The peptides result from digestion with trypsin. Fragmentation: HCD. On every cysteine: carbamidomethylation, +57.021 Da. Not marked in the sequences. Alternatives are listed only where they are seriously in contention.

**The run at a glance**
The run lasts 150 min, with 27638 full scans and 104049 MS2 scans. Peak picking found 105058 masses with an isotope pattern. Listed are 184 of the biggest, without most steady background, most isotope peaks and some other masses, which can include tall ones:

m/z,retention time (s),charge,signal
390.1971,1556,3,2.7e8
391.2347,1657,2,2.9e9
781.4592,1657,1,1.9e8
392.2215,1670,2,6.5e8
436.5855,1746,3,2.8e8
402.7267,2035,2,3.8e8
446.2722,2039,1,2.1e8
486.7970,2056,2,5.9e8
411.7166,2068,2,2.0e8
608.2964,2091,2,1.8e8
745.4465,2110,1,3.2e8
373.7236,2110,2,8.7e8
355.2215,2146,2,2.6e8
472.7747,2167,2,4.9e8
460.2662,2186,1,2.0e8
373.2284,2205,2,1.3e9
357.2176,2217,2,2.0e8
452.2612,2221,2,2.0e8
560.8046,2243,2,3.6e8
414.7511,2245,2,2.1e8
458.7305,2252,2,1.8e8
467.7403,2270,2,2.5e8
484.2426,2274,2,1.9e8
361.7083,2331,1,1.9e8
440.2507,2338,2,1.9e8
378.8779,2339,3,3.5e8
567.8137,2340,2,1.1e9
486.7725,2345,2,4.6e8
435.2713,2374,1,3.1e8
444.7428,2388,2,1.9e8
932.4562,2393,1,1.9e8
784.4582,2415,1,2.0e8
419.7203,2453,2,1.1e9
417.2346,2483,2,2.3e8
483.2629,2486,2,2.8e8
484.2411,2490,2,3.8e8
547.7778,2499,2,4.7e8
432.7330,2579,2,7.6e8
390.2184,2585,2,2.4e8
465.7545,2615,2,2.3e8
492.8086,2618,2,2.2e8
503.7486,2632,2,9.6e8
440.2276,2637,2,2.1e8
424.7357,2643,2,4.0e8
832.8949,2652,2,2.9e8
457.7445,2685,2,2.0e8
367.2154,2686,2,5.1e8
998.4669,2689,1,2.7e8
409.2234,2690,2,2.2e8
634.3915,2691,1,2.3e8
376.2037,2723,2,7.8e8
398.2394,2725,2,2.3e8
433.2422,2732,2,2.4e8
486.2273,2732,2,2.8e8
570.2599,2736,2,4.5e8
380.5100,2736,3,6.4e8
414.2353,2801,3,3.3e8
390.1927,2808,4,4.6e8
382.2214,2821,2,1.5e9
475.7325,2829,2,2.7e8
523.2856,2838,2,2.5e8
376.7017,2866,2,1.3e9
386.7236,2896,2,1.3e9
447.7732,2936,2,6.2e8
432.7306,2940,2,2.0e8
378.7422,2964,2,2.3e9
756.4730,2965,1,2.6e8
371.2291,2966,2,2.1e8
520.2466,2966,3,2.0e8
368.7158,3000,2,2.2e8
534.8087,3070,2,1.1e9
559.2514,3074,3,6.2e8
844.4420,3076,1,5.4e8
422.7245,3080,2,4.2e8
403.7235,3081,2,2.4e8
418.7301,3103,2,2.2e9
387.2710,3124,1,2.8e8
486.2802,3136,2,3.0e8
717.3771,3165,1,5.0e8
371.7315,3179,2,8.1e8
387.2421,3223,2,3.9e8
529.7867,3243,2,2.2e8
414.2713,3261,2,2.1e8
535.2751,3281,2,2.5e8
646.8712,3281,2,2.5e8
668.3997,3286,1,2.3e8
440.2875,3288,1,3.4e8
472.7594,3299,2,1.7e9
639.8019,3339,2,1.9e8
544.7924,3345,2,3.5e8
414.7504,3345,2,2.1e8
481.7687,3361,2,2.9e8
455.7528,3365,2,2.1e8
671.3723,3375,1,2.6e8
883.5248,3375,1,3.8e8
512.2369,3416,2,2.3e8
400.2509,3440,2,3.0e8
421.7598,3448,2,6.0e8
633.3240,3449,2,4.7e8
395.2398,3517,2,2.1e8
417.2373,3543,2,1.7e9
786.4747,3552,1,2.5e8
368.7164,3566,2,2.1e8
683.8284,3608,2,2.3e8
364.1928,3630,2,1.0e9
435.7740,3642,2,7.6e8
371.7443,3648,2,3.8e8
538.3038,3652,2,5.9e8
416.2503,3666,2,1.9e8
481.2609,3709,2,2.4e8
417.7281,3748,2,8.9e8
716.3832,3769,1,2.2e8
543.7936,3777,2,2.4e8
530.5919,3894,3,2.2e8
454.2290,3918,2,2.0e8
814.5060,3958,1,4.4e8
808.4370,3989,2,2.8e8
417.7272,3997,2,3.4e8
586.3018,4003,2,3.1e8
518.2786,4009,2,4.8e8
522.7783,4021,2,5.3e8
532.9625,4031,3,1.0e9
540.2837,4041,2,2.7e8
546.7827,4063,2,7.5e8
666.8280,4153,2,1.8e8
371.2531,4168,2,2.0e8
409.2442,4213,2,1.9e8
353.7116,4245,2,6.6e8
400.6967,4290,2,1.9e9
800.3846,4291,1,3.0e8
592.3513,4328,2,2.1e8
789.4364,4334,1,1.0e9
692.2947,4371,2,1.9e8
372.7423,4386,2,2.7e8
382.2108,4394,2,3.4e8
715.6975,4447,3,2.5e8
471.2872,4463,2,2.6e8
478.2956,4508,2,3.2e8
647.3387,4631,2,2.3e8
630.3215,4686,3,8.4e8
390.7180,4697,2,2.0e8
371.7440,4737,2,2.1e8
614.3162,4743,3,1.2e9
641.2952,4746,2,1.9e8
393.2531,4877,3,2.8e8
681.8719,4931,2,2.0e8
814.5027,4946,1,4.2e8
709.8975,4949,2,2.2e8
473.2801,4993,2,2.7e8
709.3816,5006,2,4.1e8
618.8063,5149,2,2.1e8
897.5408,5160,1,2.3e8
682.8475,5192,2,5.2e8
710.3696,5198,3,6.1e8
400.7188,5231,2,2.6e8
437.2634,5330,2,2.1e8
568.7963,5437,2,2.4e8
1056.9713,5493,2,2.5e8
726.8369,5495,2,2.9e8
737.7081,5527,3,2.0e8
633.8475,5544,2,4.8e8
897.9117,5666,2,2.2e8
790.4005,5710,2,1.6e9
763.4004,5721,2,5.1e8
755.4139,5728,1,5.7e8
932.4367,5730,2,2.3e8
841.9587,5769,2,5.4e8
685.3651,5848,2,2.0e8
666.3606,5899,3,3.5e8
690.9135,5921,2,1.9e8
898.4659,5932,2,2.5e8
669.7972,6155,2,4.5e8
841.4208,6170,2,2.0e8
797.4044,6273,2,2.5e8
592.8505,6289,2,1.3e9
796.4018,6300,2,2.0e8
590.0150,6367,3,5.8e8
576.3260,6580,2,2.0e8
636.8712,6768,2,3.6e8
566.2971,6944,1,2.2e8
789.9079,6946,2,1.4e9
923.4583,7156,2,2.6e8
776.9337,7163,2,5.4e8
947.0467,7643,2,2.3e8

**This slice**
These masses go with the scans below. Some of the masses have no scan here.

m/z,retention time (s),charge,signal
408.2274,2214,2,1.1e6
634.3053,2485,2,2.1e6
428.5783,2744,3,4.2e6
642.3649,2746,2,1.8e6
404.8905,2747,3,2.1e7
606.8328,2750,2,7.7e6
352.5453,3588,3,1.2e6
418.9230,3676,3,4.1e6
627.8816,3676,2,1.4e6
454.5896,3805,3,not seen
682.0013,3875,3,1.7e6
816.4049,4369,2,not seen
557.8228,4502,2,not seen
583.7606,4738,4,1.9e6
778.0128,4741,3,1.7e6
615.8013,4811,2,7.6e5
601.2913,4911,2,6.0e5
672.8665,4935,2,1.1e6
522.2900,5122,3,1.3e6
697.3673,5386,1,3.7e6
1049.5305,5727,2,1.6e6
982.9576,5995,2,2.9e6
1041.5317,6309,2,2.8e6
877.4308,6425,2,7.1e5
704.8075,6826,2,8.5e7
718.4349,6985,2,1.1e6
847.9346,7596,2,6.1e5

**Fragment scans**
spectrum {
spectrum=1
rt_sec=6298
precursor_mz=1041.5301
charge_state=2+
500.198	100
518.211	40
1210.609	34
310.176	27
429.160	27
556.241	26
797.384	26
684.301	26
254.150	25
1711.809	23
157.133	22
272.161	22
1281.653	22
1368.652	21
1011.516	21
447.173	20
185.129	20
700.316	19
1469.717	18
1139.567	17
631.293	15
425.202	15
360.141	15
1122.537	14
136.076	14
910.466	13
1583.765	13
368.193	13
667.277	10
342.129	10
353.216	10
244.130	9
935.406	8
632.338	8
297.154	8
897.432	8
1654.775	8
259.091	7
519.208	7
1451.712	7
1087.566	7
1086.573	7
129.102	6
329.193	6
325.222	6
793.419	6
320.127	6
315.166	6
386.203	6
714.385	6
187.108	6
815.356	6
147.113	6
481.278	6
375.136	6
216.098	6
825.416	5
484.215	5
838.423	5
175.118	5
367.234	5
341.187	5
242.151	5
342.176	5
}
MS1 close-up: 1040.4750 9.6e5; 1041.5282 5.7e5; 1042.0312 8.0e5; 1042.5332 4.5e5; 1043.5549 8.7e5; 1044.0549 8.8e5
Ion assignments: 147.113 y1, 310.176 y2, 425.202 y3, 556.241 y4, 684.301 y5, 797.384 y6, 910.466 y7, 1011.516 y8, 1139.567 y9, 1210.609 y10, 1281.653 y11, 1469.717 y13, 1583.765 y14, 1711.809 y16, 185.129 b2, 272.161 b3, 714.385 b8, 129.102 y1-18, 667.277 y5-17, 1122.537 y9-17, 1451.712 y13-18, 897.432 y17-17^2, 254.150 b3-18, 353.216 b4-18, 481.278 b6-18, 157.133 a2, 187.108 int SV, 216.098 int NT, 242.151 int LQ, 244.130 int SVG, 315.166 int SVGA, 342.176 int VGAN, 136.076 Y immonium
First choice: AISVGANTSAAQTLLQMDYK [99%]

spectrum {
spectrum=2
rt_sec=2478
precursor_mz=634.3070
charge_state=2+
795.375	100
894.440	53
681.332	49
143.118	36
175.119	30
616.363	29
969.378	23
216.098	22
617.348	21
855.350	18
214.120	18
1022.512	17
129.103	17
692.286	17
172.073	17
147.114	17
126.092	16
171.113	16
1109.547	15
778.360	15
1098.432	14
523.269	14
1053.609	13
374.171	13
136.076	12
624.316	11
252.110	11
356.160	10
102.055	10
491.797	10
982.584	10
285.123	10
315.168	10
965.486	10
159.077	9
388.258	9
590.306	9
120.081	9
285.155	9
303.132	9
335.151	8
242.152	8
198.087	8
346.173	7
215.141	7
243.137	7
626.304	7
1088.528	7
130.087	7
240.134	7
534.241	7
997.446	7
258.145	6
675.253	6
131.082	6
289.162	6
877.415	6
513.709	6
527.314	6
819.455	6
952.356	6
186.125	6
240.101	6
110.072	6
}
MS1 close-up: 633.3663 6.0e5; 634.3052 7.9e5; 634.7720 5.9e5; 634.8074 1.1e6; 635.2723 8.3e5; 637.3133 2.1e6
Ion assignments: 175.119 y1, 289.162 y2, 523.269 y4, 624.316 y5, 681.332 y6, 795.375 y7, 894.440 y8, 965.486 y9, 1022.512 y10, 1109.547 y11, 159.077 b2, 303.132 b4, 374.171 b5, 778.360 y7-17, 877.415 y8-17, 285.123 b4-18, 356.160 b5-18, 626.304 b8-18, 131.082 a2, 346.173 a5, 143.118 int AV-28, 171.113 int AV, 172.073 int NG, 186.125 int VN-28, 198.087 int SGA-18, 214.120 int VN, 216.098 int SGA, 285.155 int AVN, 315.168 int SGAV, 120.081 F immonium
First choice: ASSGAVNGTSFNR [99%]

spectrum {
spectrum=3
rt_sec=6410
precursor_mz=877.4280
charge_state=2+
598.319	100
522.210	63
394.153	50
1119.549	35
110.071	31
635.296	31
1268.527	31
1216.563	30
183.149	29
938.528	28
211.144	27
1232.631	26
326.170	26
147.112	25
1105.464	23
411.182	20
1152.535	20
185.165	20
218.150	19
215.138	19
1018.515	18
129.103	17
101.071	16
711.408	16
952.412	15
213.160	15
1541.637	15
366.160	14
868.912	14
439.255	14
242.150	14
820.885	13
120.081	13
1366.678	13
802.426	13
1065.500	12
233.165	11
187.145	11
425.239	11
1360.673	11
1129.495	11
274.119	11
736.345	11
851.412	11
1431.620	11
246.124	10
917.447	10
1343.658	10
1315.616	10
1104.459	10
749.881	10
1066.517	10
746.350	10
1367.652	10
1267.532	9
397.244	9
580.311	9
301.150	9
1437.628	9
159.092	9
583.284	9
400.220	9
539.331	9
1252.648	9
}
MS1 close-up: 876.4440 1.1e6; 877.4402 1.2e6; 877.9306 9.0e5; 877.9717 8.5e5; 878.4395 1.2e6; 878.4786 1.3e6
Ion assignments: 147.112 y1, 851.412 y7, 1129.495 y9, 1216.563 y10, 1315.616 y11, 820.885 y14^2, 211.144 b2, 439.255 b4, 129.103 y1-18, 1152.535 y10-64, 183.149 a2, 868.912 precursor-17^2
First choice: IPLDVSDYTLDDM[+15.9949]IK [99%]

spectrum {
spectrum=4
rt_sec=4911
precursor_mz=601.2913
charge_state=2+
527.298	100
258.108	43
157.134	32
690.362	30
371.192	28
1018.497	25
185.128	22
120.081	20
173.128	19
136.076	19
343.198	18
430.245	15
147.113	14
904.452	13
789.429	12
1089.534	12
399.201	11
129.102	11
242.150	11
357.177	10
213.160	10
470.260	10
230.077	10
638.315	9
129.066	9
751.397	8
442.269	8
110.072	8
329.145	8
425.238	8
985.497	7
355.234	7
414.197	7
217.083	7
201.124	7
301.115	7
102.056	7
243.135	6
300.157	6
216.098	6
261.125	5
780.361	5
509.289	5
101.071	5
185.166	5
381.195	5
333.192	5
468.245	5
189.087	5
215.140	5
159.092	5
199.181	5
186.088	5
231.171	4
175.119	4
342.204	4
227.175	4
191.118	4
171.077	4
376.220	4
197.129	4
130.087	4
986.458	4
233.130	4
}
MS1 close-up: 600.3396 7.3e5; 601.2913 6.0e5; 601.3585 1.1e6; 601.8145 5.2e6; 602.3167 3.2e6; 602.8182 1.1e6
Ion assignments: 147.113 y1, 376.220 y4, 638.315 y6, 751.397 y7, 985.497 y9, 217.083 b2, 129.102 y1-18, 130.087 y1-17, 201.124 y2-17, 189.087 a2, 120.081 F immonium
First choice: TDSFIFDGTAK [90%]
Likely also present: LANDVYPPWK, 2+, precursor 601.81. Ions: 185.128 b2, 333.192 y2, 414.197 b4, 430.245 y3, 527.298 y4, 690.362 y5, 789.429 y6, 904.452 y7, 1018.497 y8, 1089.534 y9

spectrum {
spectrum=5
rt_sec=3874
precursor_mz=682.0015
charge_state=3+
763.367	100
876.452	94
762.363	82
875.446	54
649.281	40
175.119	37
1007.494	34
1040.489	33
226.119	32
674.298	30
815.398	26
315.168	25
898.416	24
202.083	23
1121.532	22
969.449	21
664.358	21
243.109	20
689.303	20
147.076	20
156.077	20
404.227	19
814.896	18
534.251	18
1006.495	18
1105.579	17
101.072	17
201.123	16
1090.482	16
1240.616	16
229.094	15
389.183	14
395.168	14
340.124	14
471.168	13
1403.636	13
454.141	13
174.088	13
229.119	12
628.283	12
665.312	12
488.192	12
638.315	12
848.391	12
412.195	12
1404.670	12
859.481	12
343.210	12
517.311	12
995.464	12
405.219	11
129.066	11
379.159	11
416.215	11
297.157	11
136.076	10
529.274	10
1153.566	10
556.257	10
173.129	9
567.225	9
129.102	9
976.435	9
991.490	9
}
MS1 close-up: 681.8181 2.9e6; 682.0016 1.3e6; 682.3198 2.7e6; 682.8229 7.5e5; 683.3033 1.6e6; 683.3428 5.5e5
Ion assignments: 175.119 y1, 628.283 y5, 898.416 y8, 969.449 y9, 1040.489 y10, 1153.566 y11, 1240.616 y12, 814.896 y15^2, 202.083 b2, 315.168 b3, 416.215 b4, 412.195 y7-18^2, 297.157 b3-18, 174.088 a2, 243.109 int AGN, 340.124 int SHD, 379.159 int QYS, 389.183 int PQY, 101.072 Q immonium, 136.076 Y immonium, 815.398 y15^2 iso1
First choice: NSLTPQYSIAAGNVNSHDR [99%]

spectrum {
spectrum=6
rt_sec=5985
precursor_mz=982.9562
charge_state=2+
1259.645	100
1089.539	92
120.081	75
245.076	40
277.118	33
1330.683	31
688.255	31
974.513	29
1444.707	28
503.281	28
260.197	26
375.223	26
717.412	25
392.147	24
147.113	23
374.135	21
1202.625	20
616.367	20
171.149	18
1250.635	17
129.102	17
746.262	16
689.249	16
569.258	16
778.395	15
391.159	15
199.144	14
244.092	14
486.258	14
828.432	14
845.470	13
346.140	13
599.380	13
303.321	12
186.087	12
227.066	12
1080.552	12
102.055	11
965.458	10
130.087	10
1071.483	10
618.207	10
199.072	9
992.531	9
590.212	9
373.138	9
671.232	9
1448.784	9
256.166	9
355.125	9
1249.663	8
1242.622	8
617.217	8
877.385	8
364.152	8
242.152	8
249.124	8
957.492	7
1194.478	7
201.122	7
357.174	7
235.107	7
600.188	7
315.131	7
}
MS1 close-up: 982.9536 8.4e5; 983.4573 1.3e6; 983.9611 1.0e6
Ion assignments: 147.113 y1, 260.197 y2, 375.223 y3, 503.281 y4, 616.367 y5, 717.412 y6, 845.470 y7, 974.513 y8, 1089.539 y9, 1202.625 y10, 1259.645 y11, 1330.683 y12, 245.076 b2, 392.147 b3, 129.102 y1-18, 130.087 y1-17, 486.258 y4-17, 957.492 y8-17, 1242.622 y11-17, 227.066 b2-18, 374.135 b3-18, 617.217 b5-18, 618.207 b5-17, 688.255 b6-18, 746.262 b7-17, 102.055 a1, 364.152 a3, 186.087 int NA, 242.152 int LQ, 244.092 int EN, 249.124 int FE-28, 277.118 int FE, 315.131 int ENA, 357.174 int LQD, 391.159 int FEN, 120.081 F immonium
First choice: EDFENAGIDEQTLQDLK [99%]

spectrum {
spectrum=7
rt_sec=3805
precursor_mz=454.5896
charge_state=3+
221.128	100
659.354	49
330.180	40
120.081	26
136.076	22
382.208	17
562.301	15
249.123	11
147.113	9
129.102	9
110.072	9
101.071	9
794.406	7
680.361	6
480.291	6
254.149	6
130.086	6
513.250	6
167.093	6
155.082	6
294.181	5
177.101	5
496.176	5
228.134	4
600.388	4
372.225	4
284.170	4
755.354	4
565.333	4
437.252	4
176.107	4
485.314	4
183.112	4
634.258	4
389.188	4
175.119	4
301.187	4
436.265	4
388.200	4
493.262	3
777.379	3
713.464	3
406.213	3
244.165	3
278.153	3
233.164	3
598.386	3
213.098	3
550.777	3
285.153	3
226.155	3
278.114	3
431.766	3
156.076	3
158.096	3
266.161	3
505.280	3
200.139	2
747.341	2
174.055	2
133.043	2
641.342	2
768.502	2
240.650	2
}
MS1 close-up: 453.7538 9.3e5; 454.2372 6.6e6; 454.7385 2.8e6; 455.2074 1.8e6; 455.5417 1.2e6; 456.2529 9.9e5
Ion assignments: 147.113 y1, 244.165 y2, 301.187 y3, 372.225 y4, 485.314 y5, 598.386 y6, 768.502 y8, 129.102 y1-18, 130.086 y1-17, 226.155 y2-18, 634.258 b6-17, 747.341 b7-17, 101.071 a1, 110.072 H immonium
First choice: QNDHVGIILAGPK [90%]

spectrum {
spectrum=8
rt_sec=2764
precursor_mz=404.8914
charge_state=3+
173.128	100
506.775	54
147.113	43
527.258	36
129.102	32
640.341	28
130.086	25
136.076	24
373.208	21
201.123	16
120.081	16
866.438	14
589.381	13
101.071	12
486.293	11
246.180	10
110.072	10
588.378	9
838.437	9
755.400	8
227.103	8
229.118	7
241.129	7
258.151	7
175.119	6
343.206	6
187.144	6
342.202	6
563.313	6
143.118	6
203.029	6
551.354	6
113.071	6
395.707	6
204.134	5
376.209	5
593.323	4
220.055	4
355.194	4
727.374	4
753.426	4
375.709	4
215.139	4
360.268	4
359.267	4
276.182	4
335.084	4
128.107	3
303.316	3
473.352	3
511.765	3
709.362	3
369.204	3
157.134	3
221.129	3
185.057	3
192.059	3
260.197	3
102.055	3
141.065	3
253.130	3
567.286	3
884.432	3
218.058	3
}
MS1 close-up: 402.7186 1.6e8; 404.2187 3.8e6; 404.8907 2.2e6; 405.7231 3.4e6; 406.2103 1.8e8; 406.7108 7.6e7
Ion assignments: 147.113 y1, 373.208 y3, 486.293 y4, 755.400 y7, 506.775 y9^2, 563.313 y10^2, 201.123 b2, 727.374 b7, 129.102 y1-18, 130.086 y1-17, 355.194 y3-18, 221.129 b4-17^2, 709.362 b7-18, 173.128 a2, 187.144 int LT-28, 215.139 int LT, 227.103 int PE, 229.118 int DL, 102.055 E immonium
First choice: SLTRPGDLPEK [99%]

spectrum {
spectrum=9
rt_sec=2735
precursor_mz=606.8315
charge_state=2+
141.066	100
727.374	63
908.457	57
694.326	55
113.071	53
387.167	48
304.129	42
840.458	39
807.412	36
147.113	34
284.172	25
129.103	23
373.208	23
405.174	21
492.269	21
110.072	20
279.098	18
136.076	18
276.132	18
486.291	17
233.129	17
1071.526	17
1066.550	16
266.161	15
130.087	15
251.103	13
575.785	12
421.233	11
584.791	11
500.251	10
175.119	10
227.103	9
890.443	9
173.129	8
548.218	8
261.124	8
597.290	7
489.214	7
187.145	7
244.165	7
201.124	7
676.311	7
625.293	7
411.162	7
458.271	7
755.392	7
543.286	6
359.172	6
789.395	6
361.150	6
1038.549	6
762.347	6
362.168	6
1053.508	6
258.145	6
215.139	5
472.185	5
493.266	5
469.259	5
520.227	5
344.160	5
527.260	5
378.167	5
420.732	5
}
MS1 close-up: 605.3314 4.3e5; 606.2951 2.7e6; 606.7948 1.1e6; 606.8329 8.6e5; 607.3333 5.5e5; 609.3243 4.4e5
The same neutral mass as scan 8, at another charge and at about the same time. Recurring here: that scan's b2, b7, y1, y3, y4 and y7.
Ion assignments: 147.113 y1, 373.208 y3, 486.291 y4, 755.392 y7, 201.124 b2, 458.271 b4, 727.374 b7, 840.458 b8, 420.732 b8^2, 469.259 b9^2, 1066.550 b10, 129.103 y1-18, 130.087 y1-17, 258.145 y2-18, 173.129 a2
First choice: SLTRPGDLPEK [99%]

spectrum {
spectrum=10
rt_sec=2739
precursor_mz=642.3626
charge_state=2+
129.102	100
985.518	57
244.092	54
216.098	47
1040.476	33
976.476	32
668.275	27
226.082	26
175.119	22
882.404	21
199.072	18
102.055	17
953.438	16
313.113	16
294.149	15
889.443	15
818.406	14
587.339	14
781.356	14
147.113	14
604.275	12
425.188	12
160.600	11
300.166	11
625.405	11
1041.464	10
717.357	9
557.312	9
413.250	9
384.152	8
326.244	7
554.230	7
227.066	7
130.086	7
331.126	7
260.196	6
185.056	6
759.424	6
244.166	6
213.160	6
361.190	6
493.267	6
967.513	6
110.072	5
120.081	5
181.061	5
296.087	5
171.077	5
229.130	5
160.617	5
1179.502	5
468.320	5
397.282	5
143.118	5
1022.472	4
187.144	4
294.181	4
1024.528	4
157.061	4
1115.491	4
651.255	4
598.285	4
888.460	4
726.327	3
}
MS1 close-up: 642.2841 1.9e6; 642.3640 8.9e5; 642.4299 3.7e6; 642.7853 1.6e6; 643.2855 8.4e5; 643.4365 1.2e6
Ion assignments: 147.113 y1, 260.196 y2, 587.339 y5, 759.424 y7, 888.460 y8, 985.518 y9, 493.267 y9^2, 557.312 y10^2, 1024.528 b10, 129.102 y1-18, 130.086 y1-17, 967.513 y9-18, 143.118 a2, 102.055 E immonium
First choice: GIKPEATPTEIK [99%]

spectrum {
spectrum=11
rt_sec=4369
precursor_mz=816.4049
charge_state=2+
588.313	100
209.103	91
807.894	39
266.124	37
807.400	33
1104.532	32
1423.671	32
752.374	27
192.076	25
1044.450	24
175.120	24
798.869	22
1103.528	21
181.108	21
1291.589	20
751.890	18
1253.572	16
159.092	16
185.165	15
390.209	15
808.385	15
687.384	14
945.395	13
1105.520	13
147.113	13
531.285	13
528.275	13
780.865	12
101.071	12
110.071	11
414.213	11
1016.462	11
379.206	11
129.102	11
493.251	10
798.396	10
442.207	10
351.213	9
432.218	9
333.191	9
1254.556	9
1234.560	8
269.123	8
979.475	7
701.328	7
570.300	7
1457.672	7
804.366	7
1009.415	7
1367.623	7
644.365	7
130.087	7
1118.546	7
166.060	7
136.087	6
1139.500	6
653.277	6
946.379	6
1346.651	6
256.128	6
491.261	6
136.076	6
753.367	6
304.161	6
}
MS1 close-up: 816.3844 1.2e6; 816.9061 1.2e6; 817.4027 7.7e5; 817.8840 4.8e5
Ion assignments: 175.120 y1, 304.161 y2, 432.218 y3, 531.285 y4, 644.365 y5, 1103.528 y9, 1234.560 y10, 1291.589 y11, 1457.672 b13, 414.213 y3-18, 701.328 y12-18^2, 185.165 a2, 807.400 precursor-18^2, 807.894 precursor-17^2, 101.071 Q immonium
First choice: VLQGMSDEQIVQER [99%]

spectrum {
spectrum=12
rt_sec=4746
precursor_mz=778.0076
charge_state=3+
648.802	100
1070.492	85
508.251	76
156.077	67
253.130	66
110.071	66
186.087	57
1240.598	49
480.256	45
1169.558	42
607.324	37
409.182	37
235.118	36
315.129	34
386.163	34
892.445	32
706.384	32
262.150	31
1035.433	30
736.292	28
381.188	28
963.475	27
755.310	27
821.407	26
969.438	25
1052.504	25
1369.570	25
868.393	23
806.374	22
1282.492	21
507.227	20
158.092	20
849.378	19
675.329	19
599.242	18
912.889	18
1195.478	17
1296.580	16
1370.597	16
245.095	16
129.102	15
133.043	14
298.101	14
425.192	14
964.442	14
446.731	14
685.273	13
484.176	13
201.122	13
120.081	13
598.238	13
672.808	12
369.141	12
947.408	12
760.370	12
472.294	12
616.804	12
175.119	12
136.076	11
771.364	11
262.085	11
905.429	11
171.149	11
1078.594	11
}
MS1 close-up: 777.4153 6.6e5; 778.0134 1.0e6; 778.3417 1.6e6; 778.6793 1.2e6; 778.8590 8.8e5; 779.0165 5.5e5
Ion assignments: 156.077 y1, 253.130 y2, 599.242 y4, 736.292 y5, 849.378 y6, 425.192 y6^2, 1035.433 y8, 1195.478 y9, 598.238 y9^2, 1282.492 y10, 685.273 y11^2, 912.889 y16^2, 409.182 b4, 508.251 b5, 607.324 b6, 706.384 b7, 821.407 b8, 892.445 b9, 446.731 b9^2, 963.475 b10, 947.408 b18^2, 235.118 y2-18, 129.102 a2, 381.188 a4, 480.256 a5, 484.176 int HCW, 110.071 H immonium, 133.043 C(cam) immonium
First choice: VGDHVVVDAASSCADLHCWPH [90%]

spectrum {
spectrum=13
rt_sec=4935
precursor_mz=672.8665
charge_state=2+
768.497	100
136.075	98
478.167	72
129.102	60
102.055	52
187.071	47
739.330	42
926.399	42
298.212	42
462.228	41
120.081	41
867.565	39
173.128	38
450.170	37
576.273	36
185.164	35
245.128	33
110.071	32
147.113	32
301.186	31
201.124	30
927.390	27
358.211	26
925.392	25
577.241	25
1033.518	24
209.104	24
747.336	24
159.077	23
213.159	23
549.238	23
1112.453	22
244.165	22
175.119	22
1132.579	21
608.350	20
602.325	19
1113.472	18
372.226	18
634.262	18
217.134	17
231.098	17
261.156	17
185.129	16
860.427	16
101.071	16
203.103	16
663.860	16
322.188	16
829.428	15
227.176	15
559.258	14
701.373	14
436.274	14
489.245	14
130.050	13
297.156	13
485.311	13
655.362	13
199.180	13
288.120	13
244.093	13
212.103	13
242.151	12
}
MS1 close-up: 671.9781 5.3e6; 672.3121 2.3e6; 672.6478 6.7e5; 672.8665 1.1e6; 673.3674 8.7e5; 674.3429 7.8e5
Against scan 7, this peptide measures about 17.03 Da lighter. Recurring here: scan 7's y1, y2, y3, y4, y5 and y8.
Ion assignments: 147.113 y1, 244.165 y2, 301.186 y3, 372.226 y4, 485.311 y5, 768.497 y8, 867.565 y9, 478.167 b4, 577.241 b5, 634.262 b6, 747.336 b7, 860.427 b8, 129.102 y1-18, 608.350 y12-18^2, 450.170 a4, 549.238 a5, 663.860 precursor-18^2, 242.151 int LAG, 298.212 int ILA, 101.071 Q immonium, 110.071 H immonium
First choice: [-17.0265]-QNDHVGIILAGPK [99%]

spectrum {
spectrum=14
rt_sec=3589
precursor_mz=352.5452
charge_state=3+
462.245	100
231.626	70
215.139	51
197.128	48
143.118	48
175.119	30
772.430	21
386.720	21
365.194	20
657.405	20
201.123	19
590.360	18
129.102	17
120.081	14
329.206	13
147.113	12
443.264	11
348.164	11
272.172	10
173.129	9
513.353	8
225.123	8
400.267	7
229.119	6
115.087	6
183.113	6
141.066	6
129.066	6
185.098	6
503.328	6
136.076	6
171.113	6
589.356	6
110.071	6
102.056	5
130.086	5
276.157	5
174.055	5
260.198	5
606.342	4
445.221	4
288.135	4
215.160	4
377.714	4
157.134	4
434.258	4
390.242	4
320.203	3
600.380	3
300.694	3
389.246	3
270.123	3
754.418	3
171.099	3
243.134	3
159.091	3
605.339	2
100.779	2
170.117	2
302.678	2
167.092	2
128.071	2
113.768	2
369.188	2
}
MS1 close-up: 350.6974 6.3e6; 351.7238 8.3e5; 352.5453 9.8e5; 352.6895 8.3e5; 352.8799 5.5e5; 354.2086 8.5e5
Ion assignments: 175.119 y1, 272.172 y2, 400.267 y3, 513.353 y4, 600.380 y5, 300.694 y5^2, 657.405 y6, 329.206 y6^2, 772.430 y7, 386.720 y7^2, 443.264 y8^2, 171.113 b2, 320.203 y6-18^2, 754.418 y7-18, 377.714 y7-18^2, 434.258 y8-18^2, 143.118 a2
First choice: GLIDGSLKPR [99%]

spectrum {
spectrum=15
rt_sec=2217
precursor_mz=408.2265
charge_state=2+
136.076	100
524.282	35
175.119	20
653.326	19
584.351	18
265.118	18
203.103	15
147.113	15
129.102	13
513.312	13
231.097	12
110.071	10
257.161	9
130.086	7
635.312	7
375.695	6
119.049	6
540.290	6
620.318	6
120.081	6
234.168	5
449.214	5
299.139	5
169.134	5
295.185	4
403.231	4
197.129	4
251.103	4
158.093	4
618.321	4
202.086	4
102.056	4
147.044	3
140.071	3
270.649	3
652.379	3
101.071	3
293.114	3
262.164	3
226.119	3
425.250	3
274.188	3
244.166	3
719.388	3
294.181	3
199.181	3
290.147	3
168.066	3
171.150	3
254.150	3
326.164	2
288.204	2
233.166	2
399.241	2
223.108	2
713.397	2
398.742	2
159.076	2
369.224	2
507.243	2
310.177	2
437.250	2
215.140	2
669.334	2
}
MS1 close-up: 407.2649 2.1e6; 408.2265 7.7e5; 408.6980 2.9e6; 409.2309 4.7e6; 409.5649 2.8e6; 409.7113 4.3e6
Ion assignments: 175.119 y1, 288.204 y2, 513.312 y4, 257.161 y4^2, 584.351 y5, 713.397 y6, 231.097 b2, 158.093 y1-17, 203.103 a2, 101.071 Q immonium, 102.056 E immonium
First choice: TEAPQLR via the M+1 peak [95%]

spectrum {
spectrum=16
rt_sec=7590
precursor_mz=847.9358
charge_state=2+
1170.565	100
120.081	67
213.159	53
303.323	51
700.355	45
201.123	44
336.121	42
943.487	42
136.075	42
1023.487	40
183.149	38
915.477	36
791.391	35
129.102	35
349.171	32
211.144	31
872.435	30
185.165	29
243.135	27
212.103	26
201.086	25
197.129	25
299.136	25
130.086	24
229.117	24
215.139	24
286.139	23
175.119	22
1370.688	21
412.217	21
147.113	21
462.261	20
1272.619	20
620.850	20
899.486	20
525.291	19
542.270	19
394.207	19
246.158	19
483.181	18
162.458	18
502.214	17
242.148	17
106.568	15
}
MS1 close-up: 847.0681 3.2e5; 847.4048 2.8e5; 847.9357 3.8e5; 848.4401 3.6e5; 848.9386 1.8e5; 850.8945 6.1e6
Ion assignments: 147.113 y1, 349.171 y3, 462.261 y4, 1023.487 y9, 1170.565 y10, 1370.688 y12, 791.391 y14^2, 211.144 b2, 412.217 b4, 129.102 y1-18, 130.086 y1-17, 394.207 b4-18, 183.149 a2, 299.136 int PNS, 120.081 F immonium
First choice: IPNSIFFDIDAISDK [99%]

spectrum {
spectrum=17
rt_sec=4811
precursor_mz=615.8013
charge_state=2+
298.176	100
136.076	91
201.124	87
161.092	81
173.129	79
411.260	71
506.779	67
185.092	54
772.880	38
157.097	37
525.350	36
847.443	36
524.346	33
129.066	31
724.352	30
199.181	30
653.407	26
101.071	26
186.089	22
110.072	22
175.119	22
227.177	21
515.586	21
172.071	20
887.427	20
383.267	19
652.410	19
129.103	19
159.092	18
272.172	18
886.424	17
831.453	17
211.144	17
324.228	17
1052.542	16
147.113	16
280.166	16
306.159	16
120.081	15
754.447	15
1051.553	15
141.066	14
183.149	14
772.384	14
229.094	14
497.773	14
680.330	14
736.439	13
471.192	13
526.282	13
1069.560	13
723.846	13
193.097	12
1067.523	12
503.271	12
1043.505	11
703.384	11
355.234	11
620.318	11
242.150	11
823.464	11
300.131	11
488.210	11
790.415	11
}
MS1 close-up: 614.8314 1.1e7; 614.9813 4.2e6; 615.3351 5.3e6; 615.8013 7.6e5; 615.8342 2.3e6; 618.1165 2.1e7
Ion assignments: 175.119 y1, 703.384 y5, 790.415 y6, 847.443 y7, 1067.523 y9, 193.097 a2, 101.071 Q immonium, 136.076 Y immonium, 159.092 W immonium
First choice: YGYGSWTQIR [90%]

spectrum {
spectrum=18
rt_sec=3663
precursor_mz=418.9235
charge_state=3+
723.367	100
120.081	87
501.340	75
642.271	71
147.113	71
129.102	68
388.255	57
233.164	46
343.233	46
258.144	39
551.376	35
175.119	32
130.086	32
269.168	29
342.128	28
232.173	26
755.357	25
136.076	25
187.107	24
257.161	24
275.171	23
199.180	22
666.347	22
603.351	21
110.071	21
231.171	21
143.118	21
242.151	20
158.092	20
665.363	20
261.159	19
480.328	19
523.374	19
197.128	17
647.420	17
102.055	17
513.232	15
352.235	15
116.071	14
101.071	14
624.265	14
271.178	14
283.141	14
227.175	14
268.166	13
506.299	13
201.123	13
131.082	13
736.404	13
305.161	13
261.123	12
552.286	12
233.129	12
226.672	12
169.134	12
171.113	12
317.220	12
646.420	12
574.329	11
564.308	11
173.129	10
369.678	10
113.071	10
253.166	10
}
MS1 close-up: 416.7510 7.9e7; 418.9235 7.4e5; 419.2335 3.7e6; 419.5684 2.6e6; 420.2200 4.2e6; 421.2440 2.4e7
Ion assignments: 147.113 y1, 343.233 y3, 506.299 y4, 603.351 y5, 480.328 b4, 551.376 b5, 129.102 y1-18, 130.086 y1-17, 253.166 b2-17, 175.119 b3-18^2, 523.374 a5, 136.076 Y immonium
First choice: LRPIATPYPVK [99%]

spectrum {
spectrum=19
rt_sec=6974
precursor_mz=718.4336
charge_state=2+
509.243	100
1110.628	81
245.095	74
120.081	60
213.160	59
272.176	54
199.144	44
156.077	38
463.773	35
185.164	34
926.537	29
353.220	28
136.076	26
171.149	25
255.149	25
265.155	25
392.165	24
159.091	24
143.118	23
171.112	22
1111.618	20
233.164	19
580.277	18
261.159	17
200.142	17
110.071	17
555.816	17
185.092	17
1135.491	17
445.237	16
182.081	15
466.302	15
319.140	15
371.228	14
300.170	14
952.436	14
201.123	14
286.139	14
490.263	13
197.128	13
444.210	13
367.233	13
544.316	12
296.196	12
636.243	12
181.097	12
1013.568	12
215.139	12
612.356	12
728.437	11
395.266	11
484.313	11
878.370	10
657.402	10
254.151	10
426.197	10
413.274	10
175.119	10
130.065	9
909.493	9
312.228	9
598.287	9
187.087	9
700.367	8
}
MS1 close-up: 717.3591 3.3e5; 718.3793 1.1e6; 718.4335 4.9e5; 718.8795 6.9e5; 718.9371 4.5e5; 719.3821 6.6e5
Ion assignments: 175.119 y1, 544.316 y5, 657.402 y6, 728.437 y7, 926.537 y9, 463.773 y9^2, 1013.568 y10, 1110.628 y11, 555.816 y11^2, 612.356 y12^2, 213.160 b2, 185.164 a2, 286.139 int SPT
First choice: LVLPSPTALANLAR [99%]

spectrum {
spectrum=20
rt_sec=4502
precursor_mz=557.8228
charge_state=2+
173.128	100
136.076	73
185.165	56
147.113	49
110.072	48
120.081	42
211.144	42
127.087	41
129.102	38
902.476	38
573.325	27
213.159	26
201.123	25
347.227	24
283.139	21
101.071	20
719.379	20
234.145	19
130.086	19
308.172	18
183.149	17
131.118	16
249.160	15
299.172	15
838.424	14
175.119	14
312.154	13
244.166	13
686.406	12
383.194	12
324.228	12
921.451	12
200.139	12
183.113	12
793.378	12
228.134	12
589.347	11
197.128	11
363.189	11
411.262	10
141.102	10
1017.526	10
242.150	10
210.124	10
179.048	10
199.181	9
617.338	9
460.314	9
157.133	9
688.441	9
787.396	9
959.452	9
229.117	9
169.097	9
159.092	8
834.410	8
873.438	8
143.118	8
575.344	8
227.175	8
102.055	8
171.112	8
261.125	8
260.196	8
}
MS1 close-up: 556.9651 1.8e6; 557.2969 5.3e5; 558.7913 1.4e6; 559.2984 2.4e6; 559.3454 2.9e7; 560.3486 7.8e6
Ion assignments: 147.113 y1, 234.145 y2, 363.189 y3, 573.325 y5, 686.406 y6, 902.476 y8, 213.159 b2, 129.102 y1-18, 130.086 y1-17, 185.165 a2, 324.228 int LPI, 102.055 E immonium
First choice: IVTDLPIESK [99%]

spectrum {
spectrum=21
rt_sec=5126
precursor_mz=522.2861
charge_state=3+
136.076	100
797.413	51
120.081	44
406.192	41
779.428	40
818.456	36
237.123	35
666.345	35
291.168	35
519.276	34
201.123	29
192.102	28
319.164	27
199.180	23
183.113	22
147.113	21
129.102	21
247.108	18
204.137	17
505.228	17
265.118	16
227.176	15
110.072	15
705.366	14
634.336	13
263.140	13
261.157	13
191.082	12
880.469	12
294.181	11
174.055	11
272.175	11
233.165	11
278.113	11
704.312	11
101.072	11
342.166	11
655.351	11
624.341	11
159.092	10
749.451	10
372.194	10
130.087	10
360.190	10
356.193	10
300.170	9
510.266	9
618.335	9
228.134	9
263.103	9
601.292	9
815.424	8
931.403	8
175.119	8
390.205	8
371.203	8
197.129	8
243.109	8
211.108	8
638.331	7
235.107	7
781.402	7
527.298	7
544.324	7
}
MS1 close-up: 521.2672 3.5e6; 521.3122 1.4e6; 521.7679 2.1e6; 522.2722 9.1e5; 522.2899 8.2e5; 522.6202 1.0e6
Ion assignments: 147.113 y1, 371.203 y3, 601.292 y5, 797.413 y7, 300.170 b2, 527.298 b4, 655.351 b5, 129.102 y1-18, 130.087 y1-17, 390.205 y7-18^2, 624.341 y11-18^2, 510.266 b4-17, 638.331 b5-17, 272.175 a2, 101.072 Q immonium, 110.072 H immonium, 159.092 W immonium
First choice: WLLNQIPVTEHSK [99%]

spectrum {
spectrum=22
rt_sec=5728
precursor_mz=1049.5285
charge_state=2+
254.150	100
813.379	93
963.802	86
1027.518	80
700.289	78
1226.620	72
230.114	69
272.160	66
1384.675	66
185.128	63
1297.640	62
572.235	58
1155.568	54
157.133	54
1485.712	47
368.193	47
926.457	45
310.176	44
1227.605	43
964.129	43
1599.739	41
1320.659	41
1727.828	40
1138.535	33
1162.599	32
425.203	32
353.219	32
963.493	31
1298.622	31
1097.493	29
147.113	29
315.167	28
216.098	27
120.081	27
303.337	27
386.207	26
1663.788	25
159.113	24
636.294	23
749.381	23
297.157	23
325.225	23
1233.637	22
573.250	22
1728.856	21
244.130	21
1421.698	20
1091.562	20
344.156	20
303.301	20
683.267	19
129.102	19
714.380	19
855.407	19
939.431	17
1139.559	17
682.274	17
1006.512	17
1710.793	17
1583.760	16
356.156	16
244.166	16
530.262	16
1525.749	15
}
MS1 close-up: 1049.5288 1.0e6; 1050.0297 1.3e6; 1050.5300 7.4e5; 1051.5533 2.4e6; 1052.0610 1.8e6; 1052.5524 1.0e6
Against scan 1, the neutral mass is about 16.00 Da heavier. Shared peaks include scan 1's b2, b3, b8, y1, y2 and y3. Shifted by that mass: scan 1's y4 to 572.235, y5 to 700.289, y6 to 813.379, y7 to 926.457, y8 to 1027.518.
Ion assignments: 147.113 y1, 310.176 y2, 425.203 y3, 572.235 y4, 700.289 y5, 813.379 y6, 926.457 y7, 1027.518 y8, 1155.568 y9, 1226.620 y10, 1297.640 y11, 1384.675 y12, 1485.712 y13, 1599.739 y14, 1727.828 y16, 185.128 b2, 272.160 b3, 714.380 b8, 129.102 y1-18, 636.294 y5-64, 682.274 y5-18, 683.267 y5-17, 749.381 y6-64, 1138.535 y9-17, 1710.793 y16-17, 254.150 b3-18, 353.219 b4-18, 855.407 b10-17, 157.133 a2, 244.166 a3, 216.098 int NT, 230.114 int QT, 244.130 int SVG, 315.167 int SVGA, 344.156 int GANT
First choice: AISVGANTSAAQTLLQM[+15.9949]DYK [99%]

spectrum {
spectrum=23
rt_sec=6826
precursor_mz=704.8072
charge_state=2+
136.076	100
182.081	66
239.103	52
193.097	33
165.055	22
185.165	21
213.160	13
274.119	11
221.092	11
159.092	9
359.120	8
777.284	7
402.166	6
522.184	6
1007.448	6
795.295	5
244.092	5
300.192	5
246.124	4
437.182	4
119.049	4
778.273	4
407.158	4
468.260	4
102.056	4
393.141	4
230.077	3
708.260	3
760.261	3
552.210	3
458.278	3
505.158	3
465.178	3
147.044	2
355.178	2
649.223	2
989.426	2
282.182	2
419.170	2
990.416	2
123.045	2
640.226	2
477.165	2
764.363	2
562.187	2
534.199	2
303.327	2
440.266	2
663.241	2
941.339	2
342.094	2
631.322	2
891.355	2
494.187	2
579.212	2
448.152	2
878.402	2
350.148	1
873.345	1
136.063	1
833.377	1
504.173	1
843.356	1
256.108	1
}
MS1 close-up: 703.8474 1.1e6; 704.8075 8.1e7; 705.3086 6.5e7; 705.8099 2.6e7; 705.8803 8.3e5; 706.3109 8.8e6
Ion assignments: 182.081 y1, 239.103 y2, 402.166 y3, 213.160 b2, 300.192 b3, 764.363 b6, 878.402 b7, 1007.448 b8, 221.092 y2-18, 282.182 b3-18, 468.260 b4-18, 631.322 b5-18, 990.416 b8-17, 185.165 a2, 230.077 int DN, 244.092 int NE, 246.124 int SW-28, 256.108 int SW-18, 274.119 int SW, 350.148 int WY, 359.120 int DNE, 393.141 int YDN, 407.158 int NEY, 419.170 int SWY-18, 437.182 int SWY, 465.178 int WYD, 522.184 int YDNE, 552.210 int SWYD, 102.056 E immonium, 136.076 Y immonium, 159.092 W immonium
First choice: LVSWYDNEYGY [99%]

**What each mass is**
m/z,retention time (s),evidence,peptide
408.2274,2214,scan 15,TEAPQLR via the M+1 peak
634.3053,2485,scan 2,ASSGAVNGTSFNR
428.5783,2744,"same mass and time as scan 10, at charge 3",GIKPEATPTEIK
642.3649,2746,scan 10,GIKPEATPTEIK
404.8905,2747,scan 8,SLTRPGDLPEK
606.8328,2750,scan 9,SLTRPGDLPEK
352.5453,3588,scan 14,GLIDGSLKPR
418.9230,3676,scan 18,LRPIATPYPVK
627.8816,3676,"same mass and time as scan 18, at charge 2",LRPIATPYPVK
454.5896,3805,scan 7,QNDHVGIILAGPK
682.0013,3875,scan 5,NSLTPQYSIAAGNVNSHDR
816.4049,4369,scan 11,VLQGMSDEQIVQER
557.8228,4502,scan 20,IVTDLPIESK
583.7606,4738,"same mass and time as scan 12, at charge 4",VGDHVVVDAASSCADLHCWPH
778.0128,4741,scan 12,VGDHVVVDAASSCADLHCWPH
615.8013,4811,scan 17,YGYGSWTQIR
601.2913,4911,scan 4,TDSFIFDGTAK
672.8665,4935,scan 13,[-17.0265]-QNDHVGIILAGPK
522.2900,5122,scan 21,WLLNQIPVTEHSK
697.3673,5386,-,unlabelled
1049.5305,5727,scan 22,AISVGANTSAAQTLLQM[+15.9949]DYK
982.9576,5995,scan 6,EDFENAGIDEQTLQDLK
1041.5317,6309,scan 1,AISVGANTSAAQTLLQMDYK
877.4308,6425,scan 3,IPLDVSDYTLDDM[+15.9949]IK
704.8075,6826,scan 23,LVSWYDNEYGY
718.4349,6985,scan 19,LVLPSPTALANLAR
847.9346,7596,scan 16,IPNSIFFDIDAISDK